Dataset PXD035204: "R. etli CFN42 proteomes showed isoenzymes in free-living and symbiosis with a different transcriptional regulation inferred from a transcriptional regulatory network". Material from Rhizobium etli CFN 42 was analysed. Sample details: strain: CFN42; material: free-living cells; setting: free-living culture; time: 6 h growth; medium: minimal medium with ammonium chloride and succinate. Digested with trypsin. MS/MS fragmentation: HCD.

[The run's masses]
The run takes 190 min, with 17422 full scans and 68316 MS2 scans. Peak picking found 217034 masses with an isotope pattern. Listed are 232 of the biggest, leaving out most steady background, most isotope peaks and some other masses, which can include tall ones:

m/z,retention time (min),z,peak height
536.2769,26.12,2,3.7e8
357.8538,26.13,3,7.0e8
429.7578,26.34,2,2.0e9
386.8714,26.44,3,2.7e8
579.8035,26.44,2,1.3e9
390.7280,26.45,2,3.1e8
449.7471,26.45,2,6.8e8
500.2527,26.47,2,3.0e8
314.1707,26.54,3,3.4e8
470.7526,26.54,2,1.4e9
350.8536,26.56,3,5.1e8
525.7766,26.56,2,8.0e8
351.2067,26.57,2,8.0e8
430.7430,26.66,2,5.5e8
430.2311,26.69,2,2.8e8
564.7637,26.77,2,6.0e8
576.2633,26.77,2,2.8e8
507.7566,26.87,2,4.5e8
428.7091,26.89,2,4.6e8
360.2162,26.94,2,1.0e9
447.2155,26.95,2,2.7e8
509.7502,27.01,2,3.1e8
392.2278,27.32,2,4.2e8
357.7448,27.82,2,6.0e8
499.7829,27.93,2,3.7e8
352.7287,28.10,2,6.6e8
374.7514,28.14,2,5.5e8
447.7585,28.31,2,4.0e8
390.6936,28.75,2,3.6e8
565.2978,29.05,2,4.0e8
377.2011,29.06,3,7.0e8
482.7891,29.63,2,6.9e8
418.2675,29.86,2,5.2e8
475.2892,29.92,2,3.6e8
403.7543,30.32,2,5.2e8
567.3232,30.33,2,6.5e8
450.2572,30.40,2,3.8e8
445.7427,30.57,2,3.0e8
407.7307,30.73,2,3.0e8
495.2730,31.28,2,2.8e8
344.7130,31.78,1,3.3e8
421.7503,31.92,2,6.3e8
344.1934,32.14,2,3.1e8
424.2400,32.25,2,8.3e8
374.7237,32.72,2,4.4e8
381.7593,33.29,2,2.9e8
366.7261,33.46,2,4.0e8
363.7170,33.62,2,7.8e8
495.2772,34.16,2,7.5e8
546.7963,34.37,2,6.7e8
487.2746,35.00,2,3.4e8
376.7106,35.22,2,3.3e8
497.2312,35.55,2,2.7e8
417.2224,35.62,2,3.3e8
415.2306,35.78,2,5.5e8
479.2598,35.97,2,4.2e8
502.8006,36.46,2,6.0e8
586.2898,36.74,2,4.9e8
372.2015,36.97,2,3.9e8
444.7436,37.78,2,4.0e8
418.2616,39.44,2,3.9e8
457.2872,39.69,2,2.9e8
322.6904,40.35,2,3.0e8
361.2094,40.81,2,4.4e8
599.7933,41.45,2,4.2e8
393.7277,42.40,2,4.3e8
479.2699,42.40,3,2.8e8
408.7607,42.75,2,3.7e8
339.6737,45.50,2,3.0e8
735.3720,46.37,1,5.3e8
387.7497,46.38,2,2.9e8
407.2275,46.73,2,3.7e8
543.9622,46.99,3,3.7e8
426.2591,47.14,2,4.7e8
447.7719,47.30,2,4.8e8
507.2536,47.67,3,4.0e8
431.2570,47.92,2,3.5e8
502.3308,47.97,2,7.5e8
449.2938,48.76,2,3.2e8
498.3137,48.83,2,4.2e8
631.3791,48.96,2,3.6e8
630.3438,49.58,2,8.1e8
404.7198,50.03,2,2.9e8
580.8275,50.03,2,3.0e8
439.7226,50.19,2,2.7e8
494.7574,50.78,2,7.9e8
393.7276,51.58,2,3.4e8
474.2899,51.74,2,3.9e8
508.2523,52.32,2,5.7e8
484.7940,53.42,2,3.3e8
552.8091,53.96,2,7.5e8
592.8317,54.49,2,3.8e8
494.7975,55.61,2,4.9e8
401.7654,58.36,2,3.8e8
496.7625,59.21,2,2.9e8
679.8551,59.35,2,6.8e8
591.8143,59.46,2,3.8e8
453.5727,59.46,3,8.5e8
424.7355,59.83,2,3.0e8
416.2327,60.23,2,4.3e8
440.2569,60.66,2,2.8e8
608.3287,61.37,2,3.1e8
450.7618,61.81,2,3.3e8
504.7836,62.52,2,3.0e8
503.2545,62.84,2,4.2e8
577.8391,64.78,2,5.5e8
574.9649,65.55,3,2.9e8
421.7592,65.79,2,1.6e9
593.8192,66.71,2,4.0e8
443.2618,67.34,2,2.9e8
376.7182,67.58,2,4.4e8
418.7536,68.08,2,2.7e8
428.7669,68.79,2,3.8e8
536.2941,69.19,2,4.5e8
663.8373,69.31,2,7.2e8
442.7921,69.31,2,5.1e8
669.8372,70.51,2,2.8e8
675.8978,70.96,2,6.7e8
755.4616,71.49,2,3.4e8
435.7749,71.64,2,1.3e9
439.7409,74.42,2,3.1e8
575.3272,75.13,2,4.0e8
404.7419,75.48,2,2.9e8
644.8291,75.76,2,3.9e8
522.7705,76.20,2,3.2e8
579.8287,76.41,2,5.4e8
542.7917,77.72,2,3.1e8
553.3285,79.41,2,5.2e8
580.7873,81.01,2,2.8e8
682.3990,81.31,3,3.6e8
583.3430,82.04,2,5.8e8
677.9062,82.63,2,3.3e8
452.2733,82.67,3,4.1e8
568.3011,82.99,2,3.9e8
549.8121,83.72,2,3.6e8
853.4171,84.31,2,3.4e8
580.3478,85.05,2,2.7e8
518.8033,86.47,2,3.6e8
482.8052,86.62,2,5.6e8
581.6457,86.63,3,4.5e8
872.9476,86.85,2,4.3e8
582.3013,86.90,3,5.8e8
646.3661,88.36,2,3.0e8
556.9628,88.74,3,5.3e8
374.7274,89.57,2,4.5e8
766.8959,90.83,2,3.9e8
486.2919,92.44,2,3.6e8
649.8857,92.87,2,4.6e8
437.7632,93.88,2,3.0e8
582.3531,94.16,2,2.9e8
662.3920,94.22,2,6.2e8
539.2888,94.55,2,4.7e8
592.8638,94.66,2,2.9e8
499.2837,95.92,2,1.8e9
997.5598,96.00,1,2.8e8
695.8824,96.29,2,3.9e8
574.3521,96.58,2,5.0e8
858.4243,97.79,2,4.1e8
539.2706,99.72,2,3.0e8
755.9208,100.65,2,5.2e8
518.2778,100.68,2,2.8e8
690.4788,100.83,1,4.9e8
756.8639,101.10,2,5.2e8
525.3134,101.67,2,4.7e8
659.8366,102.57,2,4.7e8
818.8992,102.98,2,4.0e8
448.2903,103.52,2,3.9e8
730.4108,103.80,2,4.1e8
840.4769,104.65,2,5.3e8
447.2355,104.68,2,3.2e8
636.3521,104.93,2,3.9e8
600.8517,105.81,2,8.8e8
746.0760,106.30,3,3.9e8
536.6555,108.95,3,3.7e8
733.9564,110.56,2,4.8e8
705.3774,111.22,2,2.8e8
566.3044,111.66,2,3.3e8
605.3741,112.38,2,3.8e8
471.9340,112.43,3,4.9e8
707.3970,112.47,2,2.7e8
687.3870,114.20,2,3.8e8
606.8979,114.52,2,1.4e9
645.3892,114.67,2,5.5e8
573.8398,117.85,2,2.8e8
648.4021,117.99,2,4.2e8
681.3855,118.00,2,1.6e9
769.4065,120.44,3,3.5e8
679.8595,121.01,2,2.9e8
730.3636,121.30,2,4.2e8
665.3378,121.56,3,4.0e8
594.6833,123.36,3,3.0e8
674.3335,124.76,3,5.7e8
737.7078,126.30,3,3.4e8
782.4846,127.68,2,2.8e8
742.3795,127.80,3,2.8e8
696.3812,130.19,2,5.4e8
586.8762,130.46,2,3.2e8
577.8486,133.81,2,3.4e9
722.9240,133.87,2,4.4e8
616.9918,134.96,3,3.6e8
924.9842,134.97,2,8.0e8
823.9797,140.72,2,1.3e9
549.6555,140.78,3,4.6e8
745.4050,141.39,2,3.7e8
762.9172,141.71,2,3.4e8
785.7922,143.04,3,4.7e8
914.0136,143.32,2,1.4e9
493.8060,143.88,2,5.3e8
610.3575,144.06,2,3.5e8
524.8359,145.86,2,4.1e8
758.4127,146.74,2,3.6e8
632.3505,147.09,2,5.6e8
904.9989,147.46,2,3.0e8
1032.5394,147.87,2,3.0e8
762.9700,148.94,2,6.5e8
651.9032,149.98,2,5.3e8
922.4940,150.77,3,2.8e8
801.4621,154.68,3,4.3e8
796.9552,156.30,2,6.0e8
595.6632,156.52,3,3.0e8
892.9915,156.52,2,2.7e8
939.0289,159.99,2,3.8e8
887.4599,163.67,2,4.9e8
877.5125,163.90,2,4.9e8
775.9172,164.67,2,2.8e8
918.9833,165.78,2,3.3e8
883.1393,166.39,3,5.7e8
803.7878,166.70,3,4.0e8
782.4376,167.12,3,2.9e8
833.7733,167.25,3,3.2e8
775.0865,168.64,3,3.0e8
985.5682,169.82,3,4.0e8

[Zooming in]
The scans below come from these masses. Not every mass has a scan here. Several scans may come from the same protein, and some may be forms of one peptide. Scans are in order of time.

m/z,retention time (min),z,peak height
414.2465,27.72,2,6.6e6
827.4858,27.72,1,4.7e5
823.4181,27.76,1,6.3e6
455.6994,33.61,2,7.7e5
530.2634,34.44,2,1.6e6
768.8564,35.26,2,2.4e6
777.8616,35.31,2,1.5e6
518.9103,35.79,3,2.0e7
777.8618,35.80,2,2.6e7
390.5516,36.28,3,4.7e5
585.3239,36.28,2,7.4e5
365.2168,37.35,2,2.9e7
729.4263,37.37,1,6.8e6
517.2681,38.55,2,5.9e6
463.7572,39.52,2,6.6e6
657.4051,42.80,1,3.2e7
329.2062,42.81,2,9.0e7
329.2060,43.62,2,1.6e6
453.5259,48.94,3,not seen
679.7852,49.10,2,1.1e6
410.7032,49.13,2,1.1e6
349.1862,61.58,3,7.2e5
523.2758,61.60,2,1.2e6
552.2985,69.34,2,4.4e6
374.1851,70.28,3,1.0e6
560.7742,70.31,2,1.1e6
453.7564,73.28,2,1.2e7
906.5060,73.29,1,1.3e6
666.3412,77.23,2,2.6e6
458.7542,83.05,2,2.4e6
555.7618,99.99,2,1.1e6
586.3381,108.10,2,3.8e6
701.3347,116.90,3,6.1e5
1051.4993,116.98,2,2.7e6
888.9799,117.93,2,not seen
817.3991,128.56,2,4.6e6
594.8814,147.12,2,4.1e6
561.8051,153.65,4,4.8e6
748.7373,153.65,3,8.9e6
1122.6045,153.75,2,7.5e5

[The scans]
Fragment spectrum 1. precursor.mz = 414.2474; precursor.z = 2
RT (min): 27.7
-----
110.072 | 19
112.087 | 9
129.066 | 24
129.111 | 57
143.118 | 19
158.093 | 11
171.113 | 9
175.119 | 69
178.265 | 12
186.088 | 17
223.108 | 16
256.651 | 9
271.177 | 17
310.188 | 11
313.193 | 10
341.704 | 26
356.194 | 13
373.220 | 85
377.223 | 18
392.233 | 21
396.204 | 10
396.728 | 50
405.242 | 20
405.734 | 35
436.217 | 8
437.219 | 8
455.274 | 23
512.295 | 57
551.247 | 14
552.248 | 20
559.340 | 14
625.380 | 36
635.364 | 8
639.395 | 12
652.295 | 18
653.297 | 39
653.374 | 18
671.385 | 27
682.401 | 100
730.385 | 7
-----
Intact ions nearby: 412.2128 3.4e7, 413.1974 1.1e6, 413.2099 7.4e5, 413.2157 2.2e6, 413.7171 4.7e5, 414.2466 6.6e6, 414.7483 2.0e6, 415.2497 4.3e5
Peak annotations: 112.087 imm. R-NH3 | 129.066 b2 | 143.118 int(GL-CO) | 158.093 a3 | 171.113 int(GL) | 175.119 y1 | 186.088 b3 | 256.651 y4-NH3²⁺ | 313.193 y5-NH3²⁺ | 341.704 y6-NH3²⁺ | 356.194 y3-NH3 | 373.220 y3 | 377.223 y7-NH3²⁺ | 405.242 precursor-H2O²⁺ | 405.734 precursor-NH3²⁺ | 455.274 b5 | 512.295 y4-NH3 | 625.380 y5-NH3 | 635.364 b7-H2O | 653.374 b7 | 682.401 y6-NH3
Ranking:
1. GAGLRPTR, fairly high
Source protein: Ferric uptake regulation protein (irr, Q2KE05)

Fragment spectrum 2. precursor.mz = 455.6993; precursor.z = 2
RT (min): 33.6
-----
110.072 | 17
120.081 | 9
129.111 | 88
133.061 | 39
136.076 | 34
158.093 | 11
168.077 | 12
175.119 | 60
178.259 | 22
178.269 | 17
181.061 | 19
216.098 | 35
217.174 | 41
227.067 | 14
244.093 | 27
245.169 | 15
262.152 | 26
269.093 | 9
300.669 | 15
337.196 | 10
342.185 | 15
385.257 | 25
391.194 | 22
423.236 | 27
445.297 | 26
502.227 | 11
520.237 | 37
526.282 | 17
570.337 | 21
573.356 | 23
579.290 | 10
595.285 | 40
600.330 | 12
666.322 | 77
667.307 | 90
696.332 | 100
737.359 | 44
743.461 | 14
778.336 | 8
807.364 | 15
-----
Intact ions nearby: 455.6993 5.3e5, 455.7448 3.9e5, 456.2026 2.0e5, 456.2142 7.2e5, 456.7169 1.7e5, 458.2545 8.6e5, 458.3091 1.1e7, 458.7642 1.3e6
Peak annotations: 120.081 imm. F | 158.093 y1-NH3 | 175.119 y1 | 216.098 a2 | 227.067 b2-NH3 | 244.093 b2 | 262.152 y2 | 391.194 y3 | 502.227 y4-H2O | 520.237 y4 | 667.307 y5 | 778.336 y6-NH3
Ranking:
1. DQFEESR, fairly high
Source protein: Ribose ABC transporter, ATP-binding protein (rbsAch1, Q2KCK7)

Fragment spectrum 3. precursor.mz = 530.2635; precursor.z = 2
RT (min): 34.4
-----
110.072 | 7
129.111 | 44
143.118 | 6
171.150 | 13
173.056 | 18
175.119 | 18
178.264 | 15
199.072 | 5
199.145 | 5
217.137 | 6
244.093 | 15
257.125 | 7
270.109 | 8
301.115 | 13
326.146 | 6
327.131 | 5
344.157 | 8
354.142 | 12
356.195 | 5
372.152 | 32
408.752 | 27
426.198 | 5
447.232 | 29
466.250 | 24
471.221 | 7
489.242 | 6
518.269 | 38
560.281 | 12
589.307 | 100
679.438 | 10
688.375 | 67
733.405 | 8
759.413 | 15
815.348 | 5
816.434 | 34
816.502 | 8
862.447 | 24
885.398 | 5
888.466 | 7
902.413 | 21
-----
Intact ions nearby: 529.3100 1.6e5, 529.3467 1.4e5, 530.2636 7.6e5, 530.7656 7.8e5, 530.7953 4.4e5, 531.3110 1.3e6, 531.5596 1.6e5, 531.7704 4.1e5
Peak annotations: 173.056 b2 | 175.119 y1 | 244.093 b3 | 257.125 int(GAGA) | 301.115 b4 | 344.157 a5 | 354.142 b5-H2O | 372.152 b5 | 447.232 y5 | 471.221 b6 | 518.269 y6 | 589.307 y7 | 688.375 y8 | 759.413 y9 | 816.434 y10
Ranking:
1. DGAGAVAAGTGGR, high
Source protein: Hypothetical conserved protein (RHE_CH03791, Q2K3P7)

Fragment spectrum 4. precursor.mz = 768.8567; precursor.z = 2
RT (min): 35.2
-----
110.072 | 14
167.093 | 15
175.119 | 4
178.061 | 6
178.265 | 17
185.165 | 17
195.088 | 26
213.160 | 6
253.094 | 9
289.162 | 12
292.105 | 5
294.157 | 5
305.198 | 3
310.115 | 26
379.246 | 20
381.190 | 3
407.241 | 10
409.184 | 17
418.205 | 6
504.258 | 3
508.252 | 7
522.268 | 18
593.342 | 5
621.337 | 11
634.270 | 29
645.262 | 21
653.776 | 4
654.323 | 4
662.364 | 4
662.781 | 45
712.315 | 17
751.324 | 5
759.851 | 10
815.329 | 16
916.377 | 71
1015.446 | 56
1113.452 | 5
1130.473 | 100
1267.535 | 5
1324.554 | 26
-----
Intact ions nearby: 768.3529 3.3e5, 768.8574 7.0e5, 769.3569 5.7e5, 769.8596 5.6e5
Peak annotations: 110.072 imm. H | 167.093 int(GH-CO) | 175.119 y1 | 185.165 a2 | 195.088 int(GH) | 213.160 b2 | 253.094 int(HD) | 289.162 y3 | 294.157 int(VGH) | 310.115 int(GHD) | 379.246 a4 | 407.241 b4 | 409.184 int(VGHD) | 418.205 y4 | 504.258 b5-H2O | 522.268 b5 | 593.342 a6 | 621.337 b6 | 634.270 y12²⁺ | 653.776 y13-H2O²⁺ | 662.781 y13²⁺ | 712.315 y14²⁺ | 759.851 precursor-H2O²⁺ | 815.329 y8 | 916.377 y9 | 1015.446 y10 | 1113.452 y11-NH3 | 1130.473 y11 | 1267.535 y12 | 1324.554 y13
Ranking:
1. IVGHDVTN(-nh3)GNEEGGR, very low
2. IVGHDVTNGN(-nh3)EEGGR, very low
Same sequence; the site is what is uncertain.
Source protein: Fructose ABC transporter, substrate-binding protein (frcB, Q2KD00), if the peptide is right

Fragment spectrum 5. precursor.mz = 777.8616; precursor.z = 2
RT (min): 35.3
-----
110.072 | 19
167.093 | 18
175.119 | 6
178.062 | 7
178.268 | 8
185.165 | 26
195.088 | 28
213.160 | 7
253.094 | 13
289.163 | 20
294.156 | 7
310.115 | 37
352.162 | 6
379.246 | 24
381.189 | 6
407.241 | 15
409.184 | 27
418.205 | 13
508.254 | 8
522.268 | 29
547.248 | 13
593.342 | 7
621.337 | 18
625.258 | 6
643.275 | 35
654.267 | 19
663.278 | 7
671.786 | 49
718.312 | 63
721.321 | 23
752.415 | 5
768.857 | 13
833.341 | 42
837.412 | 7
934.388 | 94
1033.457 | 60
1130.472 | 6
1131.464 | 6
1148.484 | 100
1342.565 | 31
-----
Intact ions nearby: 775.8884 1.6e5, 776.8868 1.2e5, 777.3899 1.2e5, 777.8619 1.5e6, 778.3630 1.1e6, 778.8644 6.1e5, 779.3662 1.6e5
Peak annotations: 110.072 imm. H | 167.093 int(GH-CO) | 175.119 y1 | 185.165 a2 | 195.088 int(GH) | 213.160 b2 | 253.094 int(HD) | 289.163 y3 | 294.156 int(VGH) | 310.115 int(GHD) | 352.162 int(HDV) | 379.246 a4 | 407.241 b4 | 409.184 int(VGHD) | 418.205 y4 | 522.268 b5 | 547.248 y5 | 593.342 a6 | 621.337 b6 | 643.275 y12²⁺ | 663.278 y13-NH3²⁺ | 671.786 y13²⁺ | 718.312 y7 | 721.321 y14²⁺ | 768.857 precursor-H2O²⁺ | 833.341 y8 | 837.412 b8 | 934.388 y9 | 1033.457 y10 | 1130.472 y11-H2O | 1131.464 y11-NH3 | 1148.484 y11 | 1342.565 y13
Ranking:
1. IVGHDVTN(deam)GNEEGGR, high
Source protein: Fructose ABC transporter, substrate-binding protein (frcB, Q2KD00)

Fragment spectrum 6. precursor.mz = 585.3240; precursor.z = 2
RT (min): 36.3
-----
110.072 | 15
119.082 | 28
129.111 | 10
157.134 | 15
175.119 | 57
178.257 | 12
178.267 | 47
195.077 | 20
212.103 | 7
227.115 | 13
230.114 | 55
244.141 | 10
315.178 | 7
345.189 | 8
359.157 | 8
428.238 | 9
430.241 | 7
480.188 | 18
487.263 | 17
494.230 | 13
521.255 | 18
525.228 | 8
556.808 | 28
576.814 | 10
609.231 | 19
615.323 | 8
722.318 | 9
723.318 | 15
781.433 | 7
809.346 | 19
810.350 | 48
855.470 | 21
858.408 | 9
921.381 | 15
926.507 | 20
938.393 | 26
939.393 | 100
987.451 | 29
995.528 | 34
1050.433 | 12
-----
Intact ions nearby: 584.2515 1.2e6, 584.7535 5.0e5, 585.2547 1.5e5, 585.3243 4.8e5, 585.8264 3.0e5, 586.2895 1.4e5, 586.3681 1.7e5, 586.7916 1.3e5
Peak annotations: 175.119 y1 | 227.115 b2-NH3 | 244.141 b2 | 315.178 b3 | 428.238 y8²⁺ | 576.814 precursor-NH3²⁺ | 781.433 b8 | 855.470 y8 | 926.507 y9 | 995.528 b10
Ranking:
1. SRAPIQGAVDR, fairly high
Source protein: Copper-transporting ATPase protein (actP, Q2K000)
Probable second peptide in the scan: ALEGDAQGPASR [z=2] - 430.241 y4 | 487.263 y5 | 615.323 y6 | 858.408 y9 | 987.451 y10

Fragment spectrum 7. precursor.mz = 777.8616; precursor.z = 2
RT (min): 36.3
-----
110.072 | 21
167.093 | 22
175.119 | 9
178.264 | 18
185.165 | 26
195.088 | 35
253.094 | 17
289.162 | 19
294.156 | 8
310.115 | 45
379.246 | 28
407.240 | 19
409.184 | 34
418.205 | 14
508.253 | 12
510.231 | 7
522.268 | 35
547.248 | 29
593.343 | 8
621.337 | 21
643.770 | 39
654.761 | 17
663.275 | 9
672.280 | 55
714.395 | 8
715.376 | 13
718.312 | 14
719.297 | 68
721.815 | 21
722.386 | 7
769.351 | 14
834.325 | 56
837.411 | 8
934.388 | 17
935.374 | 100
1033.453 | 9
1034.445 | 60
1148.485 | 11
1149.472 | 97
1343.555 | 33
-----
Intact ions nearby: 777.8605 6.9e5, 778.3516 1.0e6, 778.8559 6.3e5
Same precursor as scan 5. Shared peaks include that scan's y1, y3, y4, y5, y7, y9, y10 and y11.
Peak annotations: 110.072 imm. H | 175.119 y1 | 185.165 a2 | 289.162 y3 | 294.156 int(VGH) | 310.115 int(GHD) | 379.246 a4 | 407.240 b4 | 409.184 int(VGHD) | 418.205 y4 | 522.268 b5 | 547.248 y5 | 593.343 a6 | 621.337 b6 | 663.275 y13-NH3²⁺ | 718.312 y7 | 722.386 b7 | 769.351 precursor-NH3²⁺ | 837.411 b8 | 934.388 y9 | 1033.453 y10 | 1148.485 y11
Ranking:
1. IVGHDVTN(deam)GNEEGGR, fairly high
Source protein: Fructose ABC transporter, substrate-binding protein (frcB, Q2KD00)

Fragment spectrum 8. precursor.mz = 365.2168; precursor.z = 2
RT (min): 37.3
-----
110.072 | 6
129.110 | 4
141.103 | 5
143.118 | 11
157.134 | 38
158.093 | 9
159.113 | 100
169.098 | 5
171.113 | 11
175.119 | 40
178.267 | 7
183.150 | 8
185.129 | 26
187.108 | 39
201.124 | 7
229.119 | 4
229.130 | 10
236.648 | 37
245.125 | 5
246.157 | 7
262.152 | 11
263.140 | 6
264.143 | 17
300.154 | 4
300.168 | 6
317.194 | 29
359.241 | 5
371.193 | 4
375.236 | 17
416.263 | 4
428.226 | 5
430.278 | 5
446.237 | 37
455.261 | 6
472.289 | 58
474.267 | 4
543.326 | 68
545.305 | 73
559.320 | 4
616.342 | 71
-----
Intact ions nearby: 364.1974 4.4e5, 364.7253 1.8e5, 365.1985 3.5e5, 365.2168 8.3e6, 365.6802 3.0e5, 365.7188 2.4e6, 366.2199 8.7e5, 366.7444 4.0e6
Peak annotations: 143.118 int(AV-CO) | 157.134 a2 | 158.093 y1-NH3 | 171.113 int(AV) | 175.119 y1 | 185.129 b2 | 201.124 int(VE-CO) | 229.119 int(VE) | 229.130 y2-NH3 | 246.157 y2 | 300.154 int(AVE) | 300.168 y3-NH3 | 317.194 y3 | 371.193 int(AVEA) | 428.226 y4-H2O | 446.237 y4 | 545.305 y5 | 616.342 y6
Ranking:
1. IAVEAAR, fairly high

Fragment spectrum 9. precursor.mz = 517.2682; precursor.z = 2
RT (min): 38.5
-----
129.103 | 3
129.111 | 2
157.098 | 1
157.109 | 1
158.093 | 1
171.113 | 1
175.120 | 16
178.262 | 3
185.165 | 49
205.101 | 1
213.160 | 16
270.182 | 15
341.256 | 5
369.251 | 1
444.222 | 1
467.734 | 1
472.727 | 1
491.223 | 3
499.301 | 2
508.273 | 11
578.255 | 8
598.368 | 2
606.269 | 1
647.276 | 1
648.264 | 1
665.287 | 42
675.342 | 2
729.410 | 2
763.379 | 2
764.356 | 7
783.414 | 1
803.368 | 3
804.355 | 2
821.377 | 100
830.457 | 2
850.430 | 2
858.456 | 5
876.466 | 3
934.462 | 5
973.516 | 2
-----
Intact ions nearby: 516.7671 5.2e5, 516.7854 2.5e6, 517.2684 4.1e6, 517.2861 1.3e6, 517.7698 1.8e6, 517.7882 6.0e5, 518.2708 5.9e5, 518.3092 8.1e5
Peak annotations: 129.103 int(GV-CO) | 157.098 int(GV) | 157.109 y1-H2O | 158.093 y1-NH3 | 171.113 int(IG) | 175.120 y1 | 185.165 a2 | 213.160 b2 | 270.182 b3 | 341.256 a4 | 369.251 b4 | 467.734 y9²⁺ | 491.223 y4 | 578.255 y5 | 647.276 y6-H2O | 648.264 y6-NH3 | 665.287 y6 | 764.356 y7 | 803.368 y8-H2O | 804.355 y8-NH3 | 821.377 y8 | 934.462 y9
Ranking:
1. VIGVSSSNDR, high
Source protein: diguanylate cyclase (RHE_CH02526, Q2K785)
Probable second peptide in the scan: RLQTVMER [z=2] - 499.301 b4 | 598.368 b5 | 729.410 b6 | 763.379 y6 | 858.456 b7 | 876.466 y7

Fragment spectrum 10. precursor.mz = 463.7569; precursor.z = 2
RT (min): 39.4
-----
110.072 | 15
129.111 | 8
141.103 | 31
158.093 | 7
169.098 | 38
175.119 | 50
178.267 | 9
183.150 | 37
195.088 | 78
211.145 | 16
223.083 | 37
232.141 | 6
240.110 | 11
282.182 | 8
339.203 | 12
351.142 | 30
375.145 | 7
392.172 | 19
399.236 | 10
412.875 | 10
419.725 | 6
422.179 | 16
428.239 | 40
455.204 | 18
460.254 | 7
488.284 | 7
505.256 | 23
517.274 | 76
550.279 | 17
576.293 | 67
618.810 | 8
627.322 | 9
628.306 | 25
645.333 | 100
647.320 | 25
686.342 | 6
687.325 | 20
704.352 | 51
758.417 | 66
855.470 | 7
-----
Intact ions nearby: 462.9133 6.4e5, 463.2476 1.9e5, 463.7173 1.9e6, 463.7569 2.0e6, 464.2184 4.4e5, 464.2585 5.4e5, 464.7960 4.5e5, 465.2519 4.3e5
Relative to scan 6, this peptide measures about 243.13 Da lighter. Recurring here: that scan's y1, y8 and y8²⁺.
Peak annotations: 141.103 a2 | 158.093 y1-NH3 | 169.098 b2 | 175.119 y1 | 183.150 int(PI-CO) | 211.145 int(PI) | 282.182 b3 | 339.203 int(PIQ) | 419.725 y8-NH3²⁺ | 428.239 y8²⁺ | 460.254 y4 | 517.274 y5 | 627.322 y6-H2O | 628.306 y6-NH3 | 645.333 y6 | 758.417 y7 | 855.470 y8
Ranking:
1. APIQGAVDR, high
Source protein: Copper-transporting ATPase protein (actP, Q2K000)

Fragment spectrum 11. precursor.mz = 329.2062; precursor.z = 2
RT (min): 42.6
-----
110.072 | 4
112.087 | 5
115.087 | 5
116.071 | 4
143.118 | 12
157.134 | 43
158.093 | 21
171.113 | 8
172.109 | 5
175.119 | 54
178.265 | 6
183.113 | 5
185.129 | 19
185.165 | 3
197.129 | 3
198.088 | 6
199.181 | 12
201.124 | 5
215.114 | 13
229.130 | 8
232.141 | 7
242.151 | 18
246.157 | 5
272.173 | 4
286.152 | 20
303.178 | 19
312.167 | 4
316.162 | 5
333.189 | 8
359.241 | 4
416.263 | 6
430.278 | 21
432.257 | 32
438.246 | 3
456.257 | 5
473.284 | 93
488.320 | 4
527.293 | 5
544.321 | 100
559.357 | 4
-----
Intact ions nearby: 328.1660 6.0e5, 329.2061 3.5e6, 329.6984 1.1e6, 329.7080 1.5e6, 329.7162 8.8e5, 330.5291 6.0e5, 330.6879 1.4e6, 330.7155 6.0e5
Peak annotations: 112.087 imm. R-NH3 | 143.118 int(GL-CO) | 157.134 a2 | 158.093 y1-NH3 | 171.113 int(GL) | 175.119 y1 | 185.129 b2 | 215.114 y2-NH3 | 232.141 y2 | 242.151 b3 | 286.152 y3-NH3 | 303.178 y3 | 416.263 y4 | 456.257 y5-NH3 | 473.284 y5 | 527.293 y6-NH3 | 544.321 y6
Ranking:
1. IAGLAGR, fairly high
Source protein: Probable TRAP mannitol/C4-dicarboxylate transporter, substrate-binding protein (RHE_CH03619, Q2K462)

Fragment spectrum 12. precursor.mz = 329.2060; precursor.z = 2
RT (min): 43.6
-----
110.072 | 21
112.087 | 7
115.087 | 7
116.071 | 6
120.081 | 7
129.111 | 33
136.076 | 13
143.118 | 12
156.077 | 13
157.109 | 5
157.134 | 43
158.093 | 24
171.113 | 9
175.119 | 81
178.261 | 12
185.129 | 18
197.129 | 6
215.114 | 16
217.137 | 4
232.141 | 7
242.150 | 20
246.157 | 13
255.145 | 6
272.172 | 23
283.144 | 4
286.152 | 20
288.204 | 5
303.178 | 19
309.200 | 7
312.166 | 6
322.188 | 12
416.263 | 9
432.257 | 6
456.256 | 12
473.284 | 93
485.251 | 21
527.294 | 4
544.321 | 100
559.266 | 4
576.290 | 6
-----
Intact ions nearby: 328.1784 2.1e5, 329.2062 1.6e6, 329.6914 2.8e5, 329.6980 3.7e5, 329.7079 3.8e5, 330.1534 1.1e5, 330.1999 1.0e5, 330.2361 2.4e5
Same precursor as scan 11. The peaks in common include that scan's b2, b3, y1, y2, y3, y4, y5 and y6.
Peak annotations: 112.087 imm. R-NH3 | 143.118 int(GL-CO) | 157.109 y1-H2O | 157.134 a2 | 158.093 y1-NH3 | 171.113 int(GL) | 175.119 y1 | 185.129 b2 | 215.114 y2-NH3 | 232.141 y2 | 242.150 b3 | 286.152 y3-NH3 | 303.178 y3 | 416.263 y4 | 456.256 y5-NH3 | 473.284 y5 | 527.294 y6-NH3 | 544.321 y6
Ranking:
1. IAGLAGR, fairly high
Source protein: Probable TRAP mannitol/C4-dicarboxylate transporter, substrate-binding protein (RHE_CH03619, Q2K462)

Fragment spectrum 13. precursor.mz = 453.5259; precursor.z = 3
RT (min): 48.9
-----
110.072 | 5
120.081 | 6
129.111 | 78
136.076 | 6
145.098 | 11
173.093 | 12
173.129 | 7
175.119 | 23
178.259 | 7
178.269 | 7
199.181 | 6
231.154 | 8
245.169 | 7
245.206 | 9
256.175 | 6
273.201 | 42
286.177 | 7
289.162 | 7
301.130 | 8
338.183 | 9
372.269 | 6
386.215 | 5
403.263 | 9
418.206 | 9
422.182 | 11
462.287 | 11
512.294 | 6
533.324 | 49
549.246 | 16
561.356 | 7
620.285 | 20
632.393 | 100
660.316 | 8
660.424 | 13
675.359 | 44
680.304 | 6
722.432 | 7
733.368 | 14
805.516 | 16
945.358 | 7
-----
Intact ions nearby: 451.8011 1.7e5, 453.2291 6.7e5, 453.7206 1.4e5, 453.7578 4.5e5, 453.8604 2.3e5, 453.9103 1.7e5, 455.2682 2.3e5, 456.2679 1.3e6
Peak annotations: 110.072 imm. H | 120.081 imm. F | 136.076 imm. Y | 175.119 y1 | 386.215 a3 | 422.182 y3 | 945.358 y7
Ranking:
1. LYHFC(cam)SESC(cam)R, low
2. IYHFC(cam)SESC(cam)R, very low
The I/L forms fit the peaks equally well.
Source protein: Copper-transporting ATPase protein (actP, Q2K000)
Probable second peptide in the scan: TALAMGADR [z=2] - 173.093 b2 | 286.177 b3 | 418.206 y4 | 549.246 y5 | 620.285 y6 | 733.368 y7

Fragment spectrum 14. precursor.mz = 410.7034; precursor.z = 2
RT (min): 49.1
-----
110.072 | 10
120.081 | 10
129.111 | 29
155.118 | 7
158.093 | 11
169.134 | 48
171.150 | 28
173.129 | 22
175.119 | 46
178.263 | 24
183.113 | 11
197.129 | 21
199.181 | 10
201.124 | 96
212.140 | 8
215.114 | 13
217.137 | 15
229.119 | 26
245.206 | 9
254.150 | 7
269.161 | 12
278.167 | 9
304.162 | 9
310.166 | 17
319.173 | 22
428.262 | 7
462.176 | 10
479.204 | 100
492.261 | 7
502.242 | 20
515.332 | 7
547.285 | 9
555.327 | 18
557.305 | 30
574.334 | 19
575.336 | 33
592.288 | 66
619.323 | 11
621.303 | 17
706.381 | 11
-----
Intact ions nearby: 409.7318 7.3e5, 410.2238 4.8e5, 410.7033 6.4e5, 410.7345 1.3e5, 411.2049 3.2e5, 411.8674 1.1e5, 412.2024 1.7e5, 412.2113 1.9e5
Peak annotations: 158.093 y1-NH3 | 175.119 y1 | 201.124 a2 | 229.119 b2 | 319.173 y3 | 462.176 y4-NH3 | 479.204 y4 | 592.288 y5
Ranking:
1. DLIC(cam)GSR, high
Source protein: Probable enoyl-CoA hydratase protein (RHE_CH00906, Q2KBR9)

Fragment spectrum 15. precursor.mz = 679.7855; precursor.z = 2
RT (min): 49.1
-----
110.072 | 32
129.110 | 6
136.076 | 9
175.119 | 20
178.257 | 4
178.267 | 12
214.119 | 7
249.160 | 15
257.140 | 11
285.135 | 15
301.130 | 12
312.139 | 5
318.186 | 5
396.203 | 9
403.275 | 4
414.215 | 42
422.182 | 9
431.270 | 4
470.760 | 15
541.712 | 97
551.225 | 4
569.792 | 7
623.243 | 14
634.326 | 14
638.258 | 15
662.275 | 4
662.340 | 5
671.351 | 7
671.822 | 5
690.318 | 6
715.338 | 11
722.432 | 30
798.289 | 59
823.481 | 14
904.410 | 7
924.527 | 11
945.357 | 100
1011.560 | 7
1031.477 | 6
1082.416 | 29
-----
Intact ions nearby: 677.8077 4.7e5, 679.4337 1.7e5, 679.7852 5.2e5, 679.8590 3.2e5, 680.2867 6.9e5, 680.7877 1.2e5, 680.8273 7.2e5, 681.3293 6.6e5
Peak annotations: 110.072 imm. H | 136.076 imm. Y | 175.119 y1 | 249.160 a2 | 257.140 int(HF-CO) | 285.135 int(HF) | 301.130 int(YH) | 396.203 b3-H2O | 414.215 b3 | 422.182 y3 | 541.712 y8²⁺ | 551.225 y4 | 623.243 y9²⁺ | 638.258 y5 | 798.289 y6 | 945.357 y7 | 1082.416 y8
Ranking:
1. LYHFC(cam)SESC(cam)R, low
2. IYHFC(cam)SESC(cam)R, very low
The I/L forms fit the peaks equally well.
Source protein: Copper-transporting ATPase protein (actP, Q2K000)

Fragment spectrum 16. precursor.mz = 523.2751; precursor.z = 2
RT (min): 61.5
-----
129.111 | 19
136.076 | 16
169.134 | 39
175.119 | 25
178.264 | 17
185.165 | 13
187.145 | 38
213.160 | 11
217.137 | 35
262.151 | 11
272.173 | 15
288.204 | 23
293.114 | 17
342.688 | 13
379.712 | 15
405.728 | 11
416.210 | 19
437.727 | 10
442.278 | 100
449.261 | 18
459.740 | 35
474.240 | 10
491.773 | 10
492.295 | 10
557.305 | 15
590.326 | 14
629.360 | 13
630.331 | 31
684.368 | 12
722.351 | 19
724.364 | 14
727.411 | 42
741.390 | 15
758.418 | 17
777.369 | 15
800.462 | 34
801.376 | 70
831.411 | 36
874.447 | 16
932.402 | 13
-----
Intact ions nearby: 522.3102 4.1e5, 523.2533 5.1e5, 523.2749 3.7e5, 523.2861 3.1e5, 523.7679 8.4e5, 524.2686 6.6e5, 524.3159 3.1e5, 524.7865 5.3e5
Peak annotations: 175.119 y1 | 187.145 a2 | 416.210 y7²⁺ | 492.295 y4 | 629.360 y5 | 724.364 b7 | 831.411 y7
Ranking:
1. TLSDHGIFR, fairly high
Source protein: Ribose ABC transporter, ATP-binding protein (rbsAch1, Q2KCK7)

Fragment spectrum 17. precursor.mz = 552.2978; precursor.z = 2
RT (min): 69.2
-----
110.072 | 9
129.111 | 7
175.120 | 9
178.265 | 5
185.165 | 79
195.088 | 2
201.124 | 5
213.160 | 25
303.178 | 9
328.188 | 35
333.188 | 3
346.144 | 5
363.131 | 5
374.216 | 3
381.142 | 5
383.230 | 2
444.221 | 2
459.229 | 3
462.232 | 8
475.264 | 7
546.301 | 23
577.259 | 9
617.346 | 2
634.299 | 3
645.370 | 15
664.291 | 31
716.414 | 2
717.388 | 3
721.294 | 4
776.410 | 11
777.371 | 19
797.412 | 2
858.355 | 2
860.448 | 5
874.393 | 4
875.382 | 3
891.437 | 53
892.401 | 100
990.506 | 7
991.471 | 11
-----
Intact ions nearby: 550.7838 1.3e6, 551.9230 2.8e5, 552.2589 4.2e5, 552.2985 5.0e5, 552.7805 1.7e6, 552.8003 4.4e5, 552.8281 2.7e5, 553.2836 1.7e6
Peak annotations: 175.120 y1 | 185.165 a2 | 213.160 b2 | 303.178 y2 | 328.188 b3 | 346.144 int(VDM) | 374.216 y3 | 459.229 b4 | 475.264 y4 | 546.301 y5 | 645.370 y6 | 776.410 y7 | 891.437 y8 | 990.506 y9
Ranking:
1. IVDMVATAQR, high
Source protein: Copper-transporting ATPase protein (actP, Q2K000)
Probable second peptide in the scan: LVDLSDEASR [z=2] - 333.188 y3 | 462.232 y4 | 577.259 y5 | 664.291 y6 | 777.371 y7 | 892.401 y8 | 991.471 y9

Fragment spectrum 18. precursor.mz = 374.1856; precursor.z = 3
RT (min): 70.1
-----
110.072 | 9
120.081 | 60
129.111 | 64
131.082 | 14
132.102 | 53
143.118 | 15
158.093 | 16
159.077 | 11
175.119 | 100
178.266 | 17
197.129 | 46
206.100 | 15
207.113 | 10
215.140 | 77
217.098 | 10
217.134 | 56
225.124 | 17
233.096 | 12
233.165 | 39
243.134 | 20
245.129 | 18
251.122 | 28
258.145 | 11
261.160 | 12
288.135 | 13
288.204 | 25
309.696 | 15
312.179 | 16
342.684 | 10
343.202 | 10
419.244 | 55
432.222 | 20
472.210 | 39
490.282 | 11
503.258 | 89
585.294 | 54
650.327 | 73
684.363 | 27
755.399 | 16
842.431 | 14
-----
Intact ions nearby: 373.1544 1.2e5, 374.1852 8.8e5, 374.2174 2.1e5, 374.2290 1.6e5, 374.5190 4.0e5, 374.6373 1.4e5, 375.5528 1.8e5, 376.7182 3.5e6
Peak annotations: 110.072 imm. H | 120.081 imm. F | 158.093 y1-NH3 | 175.119 y1 | 251.122 a2 | 258.145 int(SAV) | 312.179 y2 | 342.684 y5²⁺ | 472.210 y3 | 585.294 y4 | 684.363 y5 | 755.399 y6 | 842.431 y7
Ranking:
1. MFSAVLC(cam)HR, high
Source protein: diguanylate cyclase (RHE_CH02526, Q2K785)

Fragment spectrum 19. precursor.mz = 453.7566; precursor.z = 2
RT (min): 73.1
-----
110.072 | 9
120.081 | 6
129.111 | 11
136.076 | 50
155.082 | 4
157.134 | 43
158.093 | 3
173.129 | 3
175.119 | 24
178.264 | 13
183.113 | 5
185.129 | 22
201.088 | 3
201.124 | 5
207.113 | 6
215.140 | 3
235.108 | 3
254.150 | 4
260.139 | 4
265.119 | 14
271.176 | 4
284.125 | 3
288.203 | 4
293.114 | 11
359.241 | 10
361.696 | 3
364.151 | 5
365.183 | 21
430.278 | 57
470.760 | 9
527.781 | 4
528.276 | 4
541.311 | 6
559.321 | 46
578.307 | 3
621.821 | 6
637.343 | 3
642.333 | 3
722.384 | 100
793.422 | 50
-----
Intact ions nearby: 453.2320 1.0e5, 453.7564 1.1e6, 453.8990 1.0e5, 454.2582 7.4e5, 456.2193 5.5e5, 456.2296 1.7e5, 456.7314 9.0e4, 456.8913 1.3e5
Peak annotations: 136.076 imm. Y | 157.134 a2 | 158.093 y1-NH3 | 175.119 y1 | 185.129 b2 | 201.088 int(EA) | 207.113 int(AY-CO) | 235.108 int(AY) | 265.119 int(YE-CO) | 271.176 y2-NH3 | 288.203 y2 | 293.114 int(YE) | 359.241 y3 | 361.696 y6²⁺ | 364.151 int(AYE) | 430.278 y4 | 541.311 y5-H2O | 559.321 y5 | 722.384 y6 | 793.422 y7
Ranking:
1. LAYEAALR, high
Source protein: Regulator protein of competence-specific genes (RHE_CH02267, Q2K7Y9)

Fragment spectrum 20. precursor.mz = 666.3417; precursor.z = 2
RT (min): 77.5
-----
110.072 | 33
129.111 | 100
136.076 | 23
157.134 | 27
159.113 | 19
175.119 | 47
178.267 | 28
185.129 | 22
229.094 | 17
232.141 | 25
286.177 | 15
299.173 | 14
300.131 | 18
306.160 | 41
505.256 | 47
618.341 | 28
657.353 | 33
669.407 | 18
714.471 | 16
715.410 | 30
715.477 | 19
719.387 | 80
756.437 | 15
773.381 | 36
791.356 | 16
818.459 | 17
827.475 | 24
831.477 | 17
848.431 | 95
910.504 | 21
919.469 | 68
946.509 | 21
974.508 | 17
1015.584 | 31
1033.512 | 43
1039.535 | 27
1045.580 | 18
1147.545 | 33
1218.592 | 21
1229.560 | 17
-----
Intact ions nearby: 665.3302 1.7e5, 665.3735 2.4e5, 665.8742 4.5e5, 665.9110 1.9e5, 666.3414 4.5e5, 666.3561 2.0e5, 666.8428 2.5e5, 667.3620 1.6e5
Peak annotations: 157.134 a2 | 175.119 y1 | 185.129 b2 | 229.094 int(NN) | 286.177 int(TLA) | 299.173 b3 | 300.131 int(ANN) | 306.160 y2 | 505.256 y4 | 618.341 y5 | 719.387 y6 | 848.431 y7 | 919.469 y8 | 1033.512 y9 | 1147.545 y10 | 1218.592 y11
Ranking:
1. IANNAETLAQMR, high
Source protein: diguanylate cyclase (RHE_CH02526, Q2K785)

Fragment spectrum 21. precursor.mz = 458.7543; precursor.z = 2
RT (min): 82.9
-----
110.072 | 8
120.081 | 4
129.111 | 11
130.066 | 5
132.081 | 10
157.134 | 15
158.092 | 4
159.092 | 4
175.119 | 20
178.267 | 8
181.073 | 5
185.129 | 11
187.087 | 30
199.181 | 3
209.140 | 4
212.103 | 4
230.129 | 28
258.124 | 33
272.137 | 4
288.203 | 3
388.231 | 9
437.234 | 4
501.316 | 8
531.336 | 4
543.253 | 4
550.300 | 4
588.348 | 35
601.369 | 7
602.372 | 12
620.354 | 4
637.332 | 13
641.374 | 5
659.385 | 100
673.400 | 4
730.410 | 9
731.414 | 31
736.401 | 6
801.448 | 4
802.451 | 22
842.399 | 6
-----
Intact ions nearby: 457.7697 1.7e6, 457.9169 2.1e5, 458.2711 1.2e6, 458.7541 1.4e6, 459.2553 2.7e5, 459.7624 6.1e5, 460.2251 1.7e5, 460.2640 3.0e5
Peak annotations: 158.092 y1-NH3 | 159.092 imm. W | 175.119 y1 | 230.129 a2 | 258.124 b2 | 272.137 y2-NH3 | 388.231 y3 | 501.316 y4 | 588.348 y5 | 641.374 y6-H2O | 659.385 y6
Ranking:
1. AWASLVNR, high
Source protein: Copper-transporting ATPase protein (actP, Q2K000)

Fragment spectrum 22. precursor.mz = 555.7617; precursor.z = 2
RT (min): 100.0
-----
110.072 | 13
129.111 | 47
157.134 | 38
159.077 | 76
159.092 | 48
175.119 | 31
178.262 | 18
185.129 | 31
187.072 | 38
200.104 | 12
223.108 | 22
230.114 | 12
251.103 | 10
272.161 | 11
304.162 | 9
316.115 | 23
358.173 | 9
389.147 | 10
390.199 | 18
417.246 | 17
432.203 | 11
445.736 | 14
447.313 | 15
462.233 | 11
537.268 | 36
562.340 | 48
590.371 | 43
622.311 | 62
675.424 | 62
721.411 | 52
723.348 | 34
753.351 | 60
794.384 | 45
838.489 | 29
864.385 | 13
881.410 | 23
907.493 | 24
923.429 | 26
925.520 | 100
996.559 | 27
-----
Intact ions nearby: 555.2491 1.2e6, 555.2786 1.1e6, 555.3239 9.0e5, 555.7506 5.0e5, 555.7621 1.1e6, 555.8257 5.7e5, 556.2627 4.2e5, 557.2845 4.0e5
Peak annotations: 159.077 b2 | 159.092 imm. W | 175.119 y1 | 230.114 b3 | 358.173 b4 | 622.311 y5 | 753.351 y6 | 864.385 y7-NH3 | 881.410 y7
Ranking:
1. TGAQMGGWFR, high
Source protein: Probable TRAP mannitol/C4-dicarboxylate transporter, substrate-binding protein (RHE_CH03619, Q2K462)

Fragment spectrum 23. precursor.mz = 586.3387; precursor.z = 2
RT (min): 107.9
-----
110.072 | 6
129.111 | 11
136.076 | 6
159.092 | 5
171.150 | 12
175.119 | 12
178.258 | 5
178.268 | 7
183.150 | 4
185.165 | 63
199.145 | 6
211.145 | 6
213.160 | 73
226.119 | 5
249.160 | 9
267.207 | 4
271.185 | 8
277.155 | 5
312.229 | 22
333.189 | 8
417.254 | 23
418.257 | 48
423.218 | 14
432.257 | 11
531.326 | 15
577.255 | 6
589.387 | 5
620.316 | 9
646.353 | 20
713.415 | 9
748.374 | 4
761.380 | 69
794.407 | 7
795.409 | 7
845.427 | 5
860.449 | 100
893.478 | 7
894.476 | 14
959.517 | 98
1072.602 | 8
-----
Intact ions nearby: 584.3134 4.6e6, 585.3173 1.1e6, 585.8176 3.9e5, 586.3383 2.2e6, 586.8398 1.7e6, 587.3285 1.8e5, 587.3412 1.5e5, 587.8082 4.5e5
Peak annotations: 171.150 int(VV-CO) | 175.119 y1 | 185.165 a2 | 199.145 int(VV) | 213.160 b2 | 312.229 b3 | 333.189 y3 | 432.257 y4 | 531.326 y5 | 646.353 y6 | 761.380 y7 | 860.449 y8 | 959.517 y9 | 1072.602 y10
Ranking:
1. VLVVDDVVSAR, high
Source protein: diguanylate cyclase (RHE_CH02526, Q2K785)

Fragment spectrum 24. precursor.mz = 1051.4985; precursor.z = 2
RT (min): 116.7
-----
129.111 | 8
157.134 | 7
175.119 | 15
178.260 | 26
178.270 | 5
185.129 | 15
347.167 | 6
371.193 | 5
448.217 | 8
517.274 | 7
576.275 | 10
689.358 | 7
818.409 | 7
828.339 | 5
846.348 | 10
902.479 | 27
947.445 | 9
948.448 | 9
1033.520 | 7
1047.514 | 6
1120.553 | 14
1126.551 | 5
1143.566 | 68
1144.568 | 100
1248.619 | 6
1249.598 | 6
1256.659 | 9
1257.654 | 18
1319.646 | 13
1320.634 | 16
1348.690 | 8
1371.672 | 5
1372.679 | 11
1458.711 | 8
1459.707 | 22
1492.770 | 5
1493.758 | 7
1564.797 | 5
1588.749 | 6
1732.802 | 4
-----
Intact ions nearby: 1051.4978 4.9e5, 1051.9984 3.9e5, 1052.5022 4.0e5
Peak annotations: 157.134 a2 | 175.119 y1 | 185.129 b2 | 347.167 y3 | 371.193 b4 | 448.217 y4 | 576.275 y5 | 689.358 y6 | 818.409 y7 | 828.339 b9-H2O | 846.348 b9 | 947.445 y8 | 948.448 y8 13C | 1143.566 y10 | 1256.659 y11 | 1371.672 y12 | 1458.711 y13
Ranking:
1. IAADGSESDLPVEEIQTGDR, high
Source protein: Copper-transporting ATPase protein (actP, Q2K000)

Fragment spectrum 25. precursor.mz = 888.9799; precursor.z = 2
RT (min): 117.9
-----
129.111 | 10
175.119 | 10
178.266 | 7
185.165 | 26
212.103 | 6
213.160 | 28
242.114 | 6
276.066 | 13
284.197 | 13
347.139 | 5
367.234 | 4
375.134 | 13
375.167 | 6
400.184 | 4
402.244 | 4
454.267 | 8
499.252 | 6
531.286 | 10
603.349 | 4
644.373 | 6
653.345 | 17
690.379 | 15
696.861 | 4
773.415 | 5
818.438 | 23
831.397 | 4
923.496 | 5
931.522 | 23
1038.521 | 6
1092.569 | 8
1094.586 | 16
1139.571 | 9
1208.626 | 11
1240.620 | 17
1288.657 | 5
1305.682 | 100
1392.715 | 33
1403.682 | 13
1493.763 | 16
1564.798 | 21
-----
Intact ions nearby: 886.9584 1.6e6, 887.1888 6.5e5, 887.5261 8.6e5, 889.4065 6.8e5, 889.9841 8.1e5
Peak annotations: 175.119 y1 | 185.165 a2 | 212.103 int(PN) | 213.160 b2 | 284.197 b3 | 367.234 b4-H2O | 375.167 int(PNY) | 400.184 int(TSPN) | 454.267 b5-H2O | 603.349 y5 | 653.345 y11²⁺ | 690.379 y6 | 696.861 y12²⁺ | 818.438 y7 | 931.522 y8 | 1094.586 y9 | 1208.626 y10 | 1288.657 y11-NH3 | 1305.682 y11 | 1392.715 y12 | 1493.763 y13 | 1564.798 y14
Ranking:
1. IVATSPNYLQSSEVLR, high
Source protein: Probable glycosyltransferase protein (RHE_CH00748, Q2KC74)

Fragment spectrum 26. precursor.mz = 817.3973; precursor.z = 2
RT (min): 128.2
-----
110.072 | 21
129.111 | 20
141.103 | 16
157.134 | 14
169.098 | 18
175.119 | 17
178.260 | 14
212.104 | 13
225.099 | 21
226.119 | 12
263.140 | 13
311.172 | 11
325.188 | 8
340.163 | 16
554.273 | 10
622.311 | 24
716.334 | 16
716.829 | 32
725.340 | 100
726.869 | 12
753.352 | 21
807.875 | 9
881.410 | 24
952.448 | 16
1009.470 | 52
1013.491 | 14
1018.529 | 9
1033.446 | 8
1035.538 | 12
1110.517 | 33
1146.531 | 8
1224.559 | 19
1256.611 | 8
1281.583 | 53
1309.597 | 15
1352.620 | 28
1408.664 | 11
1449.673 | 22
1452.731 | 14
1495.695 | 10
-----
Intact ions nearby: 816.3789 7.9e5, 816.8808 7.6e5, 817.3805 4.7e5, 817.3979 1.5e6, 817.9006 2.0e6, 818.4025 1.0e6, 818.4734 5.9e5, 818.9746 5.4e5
Against scan 22, this peptide measures about 523.27 Da heavier. Shared peaks include that scan's y1, y5, y6 and y7.
Peak annotations: 141.103 int(PA-CO) | 157.134 a2 | 169.098 int(PA) | 175.119 y1 | 226.119 int(PAG) | 340.163 int(PAGN) | 622.311 y5 | 716.334 y14-H2O²⁺ | 716.829 y14-NH3²⁺ | 725.340 y14²⁺ | 753.352 y6 | 881.410 y7 | 952.448 y8 | 1009.470 y9 | 1110.517 y10 | 1224.559 y11 | 1281.583 y12 | 1352.620 y13 | 1449.673 y14
Ranking:
1. ALPAGNTGAQMGGWFR, high
Source protein: Probable TRAP mannitol/C4-dicarboxylate transporter, substrate-binding protein (RHE_CH03619, Q2K462)

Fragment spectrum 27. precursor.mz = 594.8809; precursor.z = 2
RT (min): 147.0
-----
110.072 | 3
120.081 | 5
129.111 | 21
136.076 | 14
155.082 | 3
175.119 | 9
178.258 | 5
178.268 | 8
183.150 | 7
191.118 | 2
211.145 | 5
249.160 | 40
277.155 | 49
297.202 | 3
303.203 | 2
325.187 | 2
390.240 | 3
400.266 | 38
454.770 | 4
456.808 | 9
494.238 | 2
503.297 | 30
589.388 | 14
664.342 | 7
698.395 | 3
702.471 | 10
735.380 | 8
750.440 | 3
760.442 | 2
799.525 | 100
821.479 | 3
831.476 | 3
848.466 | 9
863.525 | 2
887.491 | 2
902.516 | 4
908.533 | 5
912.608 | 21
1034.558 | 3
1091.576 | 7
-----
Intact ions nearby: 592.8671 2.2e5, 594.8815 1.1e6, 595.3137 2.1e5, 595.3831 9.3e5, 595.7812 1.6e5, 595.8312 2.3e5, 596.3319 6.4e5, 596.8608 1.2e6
Peak annotations: no assignments
Ranking: unassigned

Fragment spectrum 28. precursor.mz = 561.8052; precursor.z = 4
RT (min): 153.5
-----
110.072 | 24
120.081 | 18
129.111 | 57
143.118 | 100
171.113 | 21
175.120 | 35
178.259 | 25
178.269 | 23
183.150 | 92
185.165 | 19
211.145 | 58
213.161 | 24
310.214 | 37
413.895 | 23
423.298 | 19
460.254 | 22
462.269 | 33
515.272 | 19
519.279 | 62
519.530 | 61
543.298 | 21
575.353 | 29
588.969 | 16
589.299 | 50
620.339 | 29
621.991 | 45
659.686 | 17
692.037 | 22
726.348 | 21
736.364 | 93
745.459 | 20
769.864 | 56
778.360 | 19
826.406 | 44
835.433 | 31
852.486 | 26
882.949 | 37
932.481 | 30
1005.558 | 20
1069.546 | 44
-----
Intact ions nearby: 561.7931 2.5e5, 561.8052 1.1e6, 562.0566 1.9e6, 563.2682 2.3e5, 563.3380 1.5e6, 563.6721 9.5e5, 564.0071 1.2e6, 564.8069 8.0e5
Peak annotations: 110.072 imm. H | 120.081 imm. F | 143.118 a2 | 171.113 b2 | 175.120 y1 | 183.150 int(LP-CO) | 185.165 int(IV-CO) | 211.145 int(LP) | 213.161 int(IV) | 310.214 int(PIV) | 423.298 int(LPIV) | 460.254 y4 | 519.279 y18⁴⁺ | 519.530 y18⁴⁺ 13C | 588.969 y15³⁺ | 589.299 y5 | 621.991 y16³⁺ | 659.686 y17³⁺ | 692.037 y18³⁺ | 726.348 y12²⁺ | 736.364 y6 | 769.864 y13²⁺ | 826.406 y14²⁺ | 835.433 y7 | 882.949 y15²⁺ | 932.481 y16²⁺ | 1069.546 y9
Ranking:
1. GLPIVLISHNMPHVFEVADR, high
Source protein: Fructose ABC transporter, ATP-binding protein (frcA, Q2KCZ8)

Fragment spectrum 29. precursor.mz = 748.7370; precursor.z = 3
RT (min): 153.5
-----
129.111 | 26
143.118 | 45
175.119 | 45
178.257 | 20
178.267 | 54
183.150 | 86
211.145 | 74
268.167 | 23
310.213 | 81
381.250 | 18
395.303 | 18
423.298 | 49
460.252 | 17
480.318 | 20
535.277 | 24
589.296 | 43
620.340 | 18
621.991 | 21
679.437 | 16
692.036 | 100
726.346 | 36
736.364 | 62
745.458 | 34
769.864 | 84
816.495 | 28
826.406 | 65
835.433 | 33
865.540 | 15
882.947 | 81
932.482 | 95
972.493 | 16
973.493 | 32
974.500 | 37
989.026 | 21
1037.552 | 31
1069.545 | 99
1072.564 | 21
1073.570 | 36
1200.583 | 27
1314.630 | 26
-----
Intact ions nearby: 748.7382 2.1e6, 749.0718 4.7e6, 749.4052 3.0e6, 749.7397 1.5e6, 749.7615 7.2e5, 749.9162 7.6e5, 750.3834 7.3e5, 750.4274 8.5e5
The same neutral mass as scan 28, at another charge and at about the same time. Recurring here: scan 28's y7, y9, y12²⁺, y13²⁺, y14²⁺, y15²⁺, y16²⁺ and y18³⁺.
Peak annotations: 143.118 a2 | 175.119 y1 | 183.150 int(LP-CO) | 211.145 int(LP) | 268.167 b3 | 310.213 int(PIV) | 381.250 b4 | 423.298 int(LPIV) | 460.252 y4 | 480.318 b5 | 535.277 y9²⁺ | 589.296 y5 | 692.036 y18³⁺ | 726.346 y12²⁺ | 736.364 y6 | 769.864 y13²⁺ | 826.406 y14²⁺ | 835.433 y7 | 882.947 y15²⁺ | 932.482 y16²⁺ | 972.493 y8 | 989.026 y17²⁺ | 1037.552 y18²⁺ | 1069.545 y9 | 1200.583 y10 | 1314.630 y11
Ranking:
1. GLPIVLISHNMPHVFEVADR, high
Source protein: Fructose ABC transporter, ATP-binding protein (frcA, Q2KCZ8)

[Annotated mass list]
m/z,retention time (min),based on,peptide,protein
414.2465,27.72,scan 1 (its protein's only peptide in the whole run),GAGLRPTR,irr (rests on one peptide)
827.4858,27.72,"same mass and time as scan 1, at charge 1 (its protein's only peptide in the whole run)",GAGLRPTR,irr (rests on one peptide)
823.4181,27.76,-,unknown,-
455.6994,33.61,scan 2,DQFEESR,rbsAch1
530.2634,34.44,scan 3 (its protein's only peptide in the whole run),DGAGAVAAGTGGR,Hypothetical conserved protein (Q2K3P7) (rests on one peptide)
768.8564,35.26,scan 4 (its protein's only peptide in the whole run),IVGHDVTN(-nh3)GNEEGGR (only a guess),"frcB, if the peptide is right (rests on one peptide)"
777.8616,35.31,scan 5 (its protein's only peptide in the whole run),IVGHDVTN(deam)GNEEGGR,frcB (rests on one peptide)
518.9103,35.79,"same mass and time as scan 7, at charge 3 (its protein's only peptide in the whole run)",IVGHDVTN(deam)GNEEGGR,frcB (rests on one peptide)
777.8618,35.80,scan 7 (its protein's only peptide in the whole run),IVGHDVTN(deam)GNEEGGR,frcB (rests on one peptide)
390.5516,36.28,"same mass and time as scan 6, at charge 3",SRAPIQGAVDR,actP
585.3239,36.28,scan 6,SRAPIQGAVDR,actP
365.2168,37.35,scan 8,IAVEAAR,-
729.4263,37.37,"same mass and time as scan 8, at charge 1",IAVEAAR,-
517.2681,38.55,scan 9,VIGVSSSNDR,diguanylate cyclase (Q2K785)
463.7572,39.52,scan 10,APIQGAVDR,actP
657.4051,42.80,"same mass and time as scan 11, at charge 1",IAGLAGR,"Probable TRAP mannitol/C4-dicarboxylate transporter, substrate-binding protein (Q2K462)"
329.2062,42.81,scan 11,IAGLAGR,"Probable TRAP mannitol/C4-dicarboxylate transporter, substrate-binding protein (Q2K462)"
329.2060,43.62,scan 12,IAGLAGR,"Probable TRAP mannitol/C4-dicarboxylate transporter, substrate-binding protein (Q2K462)"
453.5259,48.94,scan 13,LYHFC(cam)SESC(cam)R (I or L uncertain),actP
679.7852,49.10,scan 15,LYHFC(cam)SESC(cam)R (I or L uncertain),actP
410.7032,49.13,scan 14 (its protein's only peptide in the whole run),DLIC(cam)GSR,Probable enoyl-CoA hydratase protein (Q2KBR9) (rests on one peptide)
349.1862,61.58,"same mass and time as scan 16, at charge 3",TLSDHGIFR,rbsAch1
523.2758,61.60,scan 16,TLSDHGIFR,rbsAch1
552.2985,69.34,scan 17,IVDMVATAQR,actP
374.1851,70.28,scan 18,MFSAVLC(cam)HR,diguanylate cyclase (Q2K785)
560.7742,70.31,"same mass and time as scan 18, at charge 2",MFSAVLC(cam)HR,diguanylate cyclase (Q2K785)
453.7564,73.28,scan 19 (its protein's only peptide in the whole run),LAYEAALR,Regulator protein of competence-specific genes (Q2K7Y9) (rests on one peptide)
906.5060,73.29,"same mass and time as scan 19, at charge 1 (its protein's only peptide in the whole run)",LAYEAALR,Regulator protein of competence-specific genes (Q2K7Y9) (rests on one peptide)
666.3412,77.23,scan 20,IANNAETLAQMR,diguanylate cyclase (Q2K785)
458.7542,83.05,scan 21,AWASLVNR,actP
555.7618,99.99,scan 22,TGAQMGGWFR,"Probable TRAP mannitol/C4-dicarboxylate transporter, substrate-binding protein (Q2K462)"
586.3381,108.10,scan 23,VLVVDDVVSAR,diguanylate cyclase (Q2K785)
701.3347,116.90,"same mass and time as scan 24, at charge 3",IAADGSESDLPVEEIQTGDR,actP
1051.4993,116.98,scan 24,IAADGSESDLPVEEIQTGDR,actP
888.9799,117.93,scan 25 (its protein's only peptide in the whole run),IVATSPNYLQSSEVLR,Probable glycosyltransferase protein (Q2KC74) (rests on one peptide)
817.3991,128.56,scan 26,ALPAGNTGAQMGGWFR,"Probable TRAP mannitol/C4-dicarboxylate transporter, substrate-binding protein (Q2K462)"
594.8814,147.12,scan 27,unknown,-
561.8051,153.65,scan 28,GLPIVLISHNMPHVFEVADR,frcA
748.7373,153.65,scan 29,GLPIVLISHNMPHVFEVADR,frcA
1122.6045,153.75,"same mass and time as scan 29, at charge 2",GLPIVLISHNMPHVFEVADR,frcA

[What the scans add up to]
- Scans 2 and 16: 2 peptides of Ribose ABC transporter, ATP-binding protein (rbsAch1, Q2KCK7). These scans cover residues 216-224 and 456-462 of its 477 residues.
- Scans 6, 10, 13, 15, 17, 21 and 24: 6 peptides of Copper-transporting ATPase protein (actP, Q2K000). These scans cover residues 57-66, 240-247, 333-352 and 421-441 of its 840 residues.
- Scans 9, 18, 20 and 23: 4 peptides of diguanylate cyclase (RHE_CH02526, Q2K785). These scans cover residues 29-37, 144-154, 219-228 and 256-267 of its 443 residues.
- Scans 11, 12, 22 and 26: 3 peptides of Probable TRAP mannitol/C4-dicarboxylate transporter, substrate-binding protein (RHE_CH03619, Q2K462). These scans cover residues 150-165 and 181-187 of its 368 residues.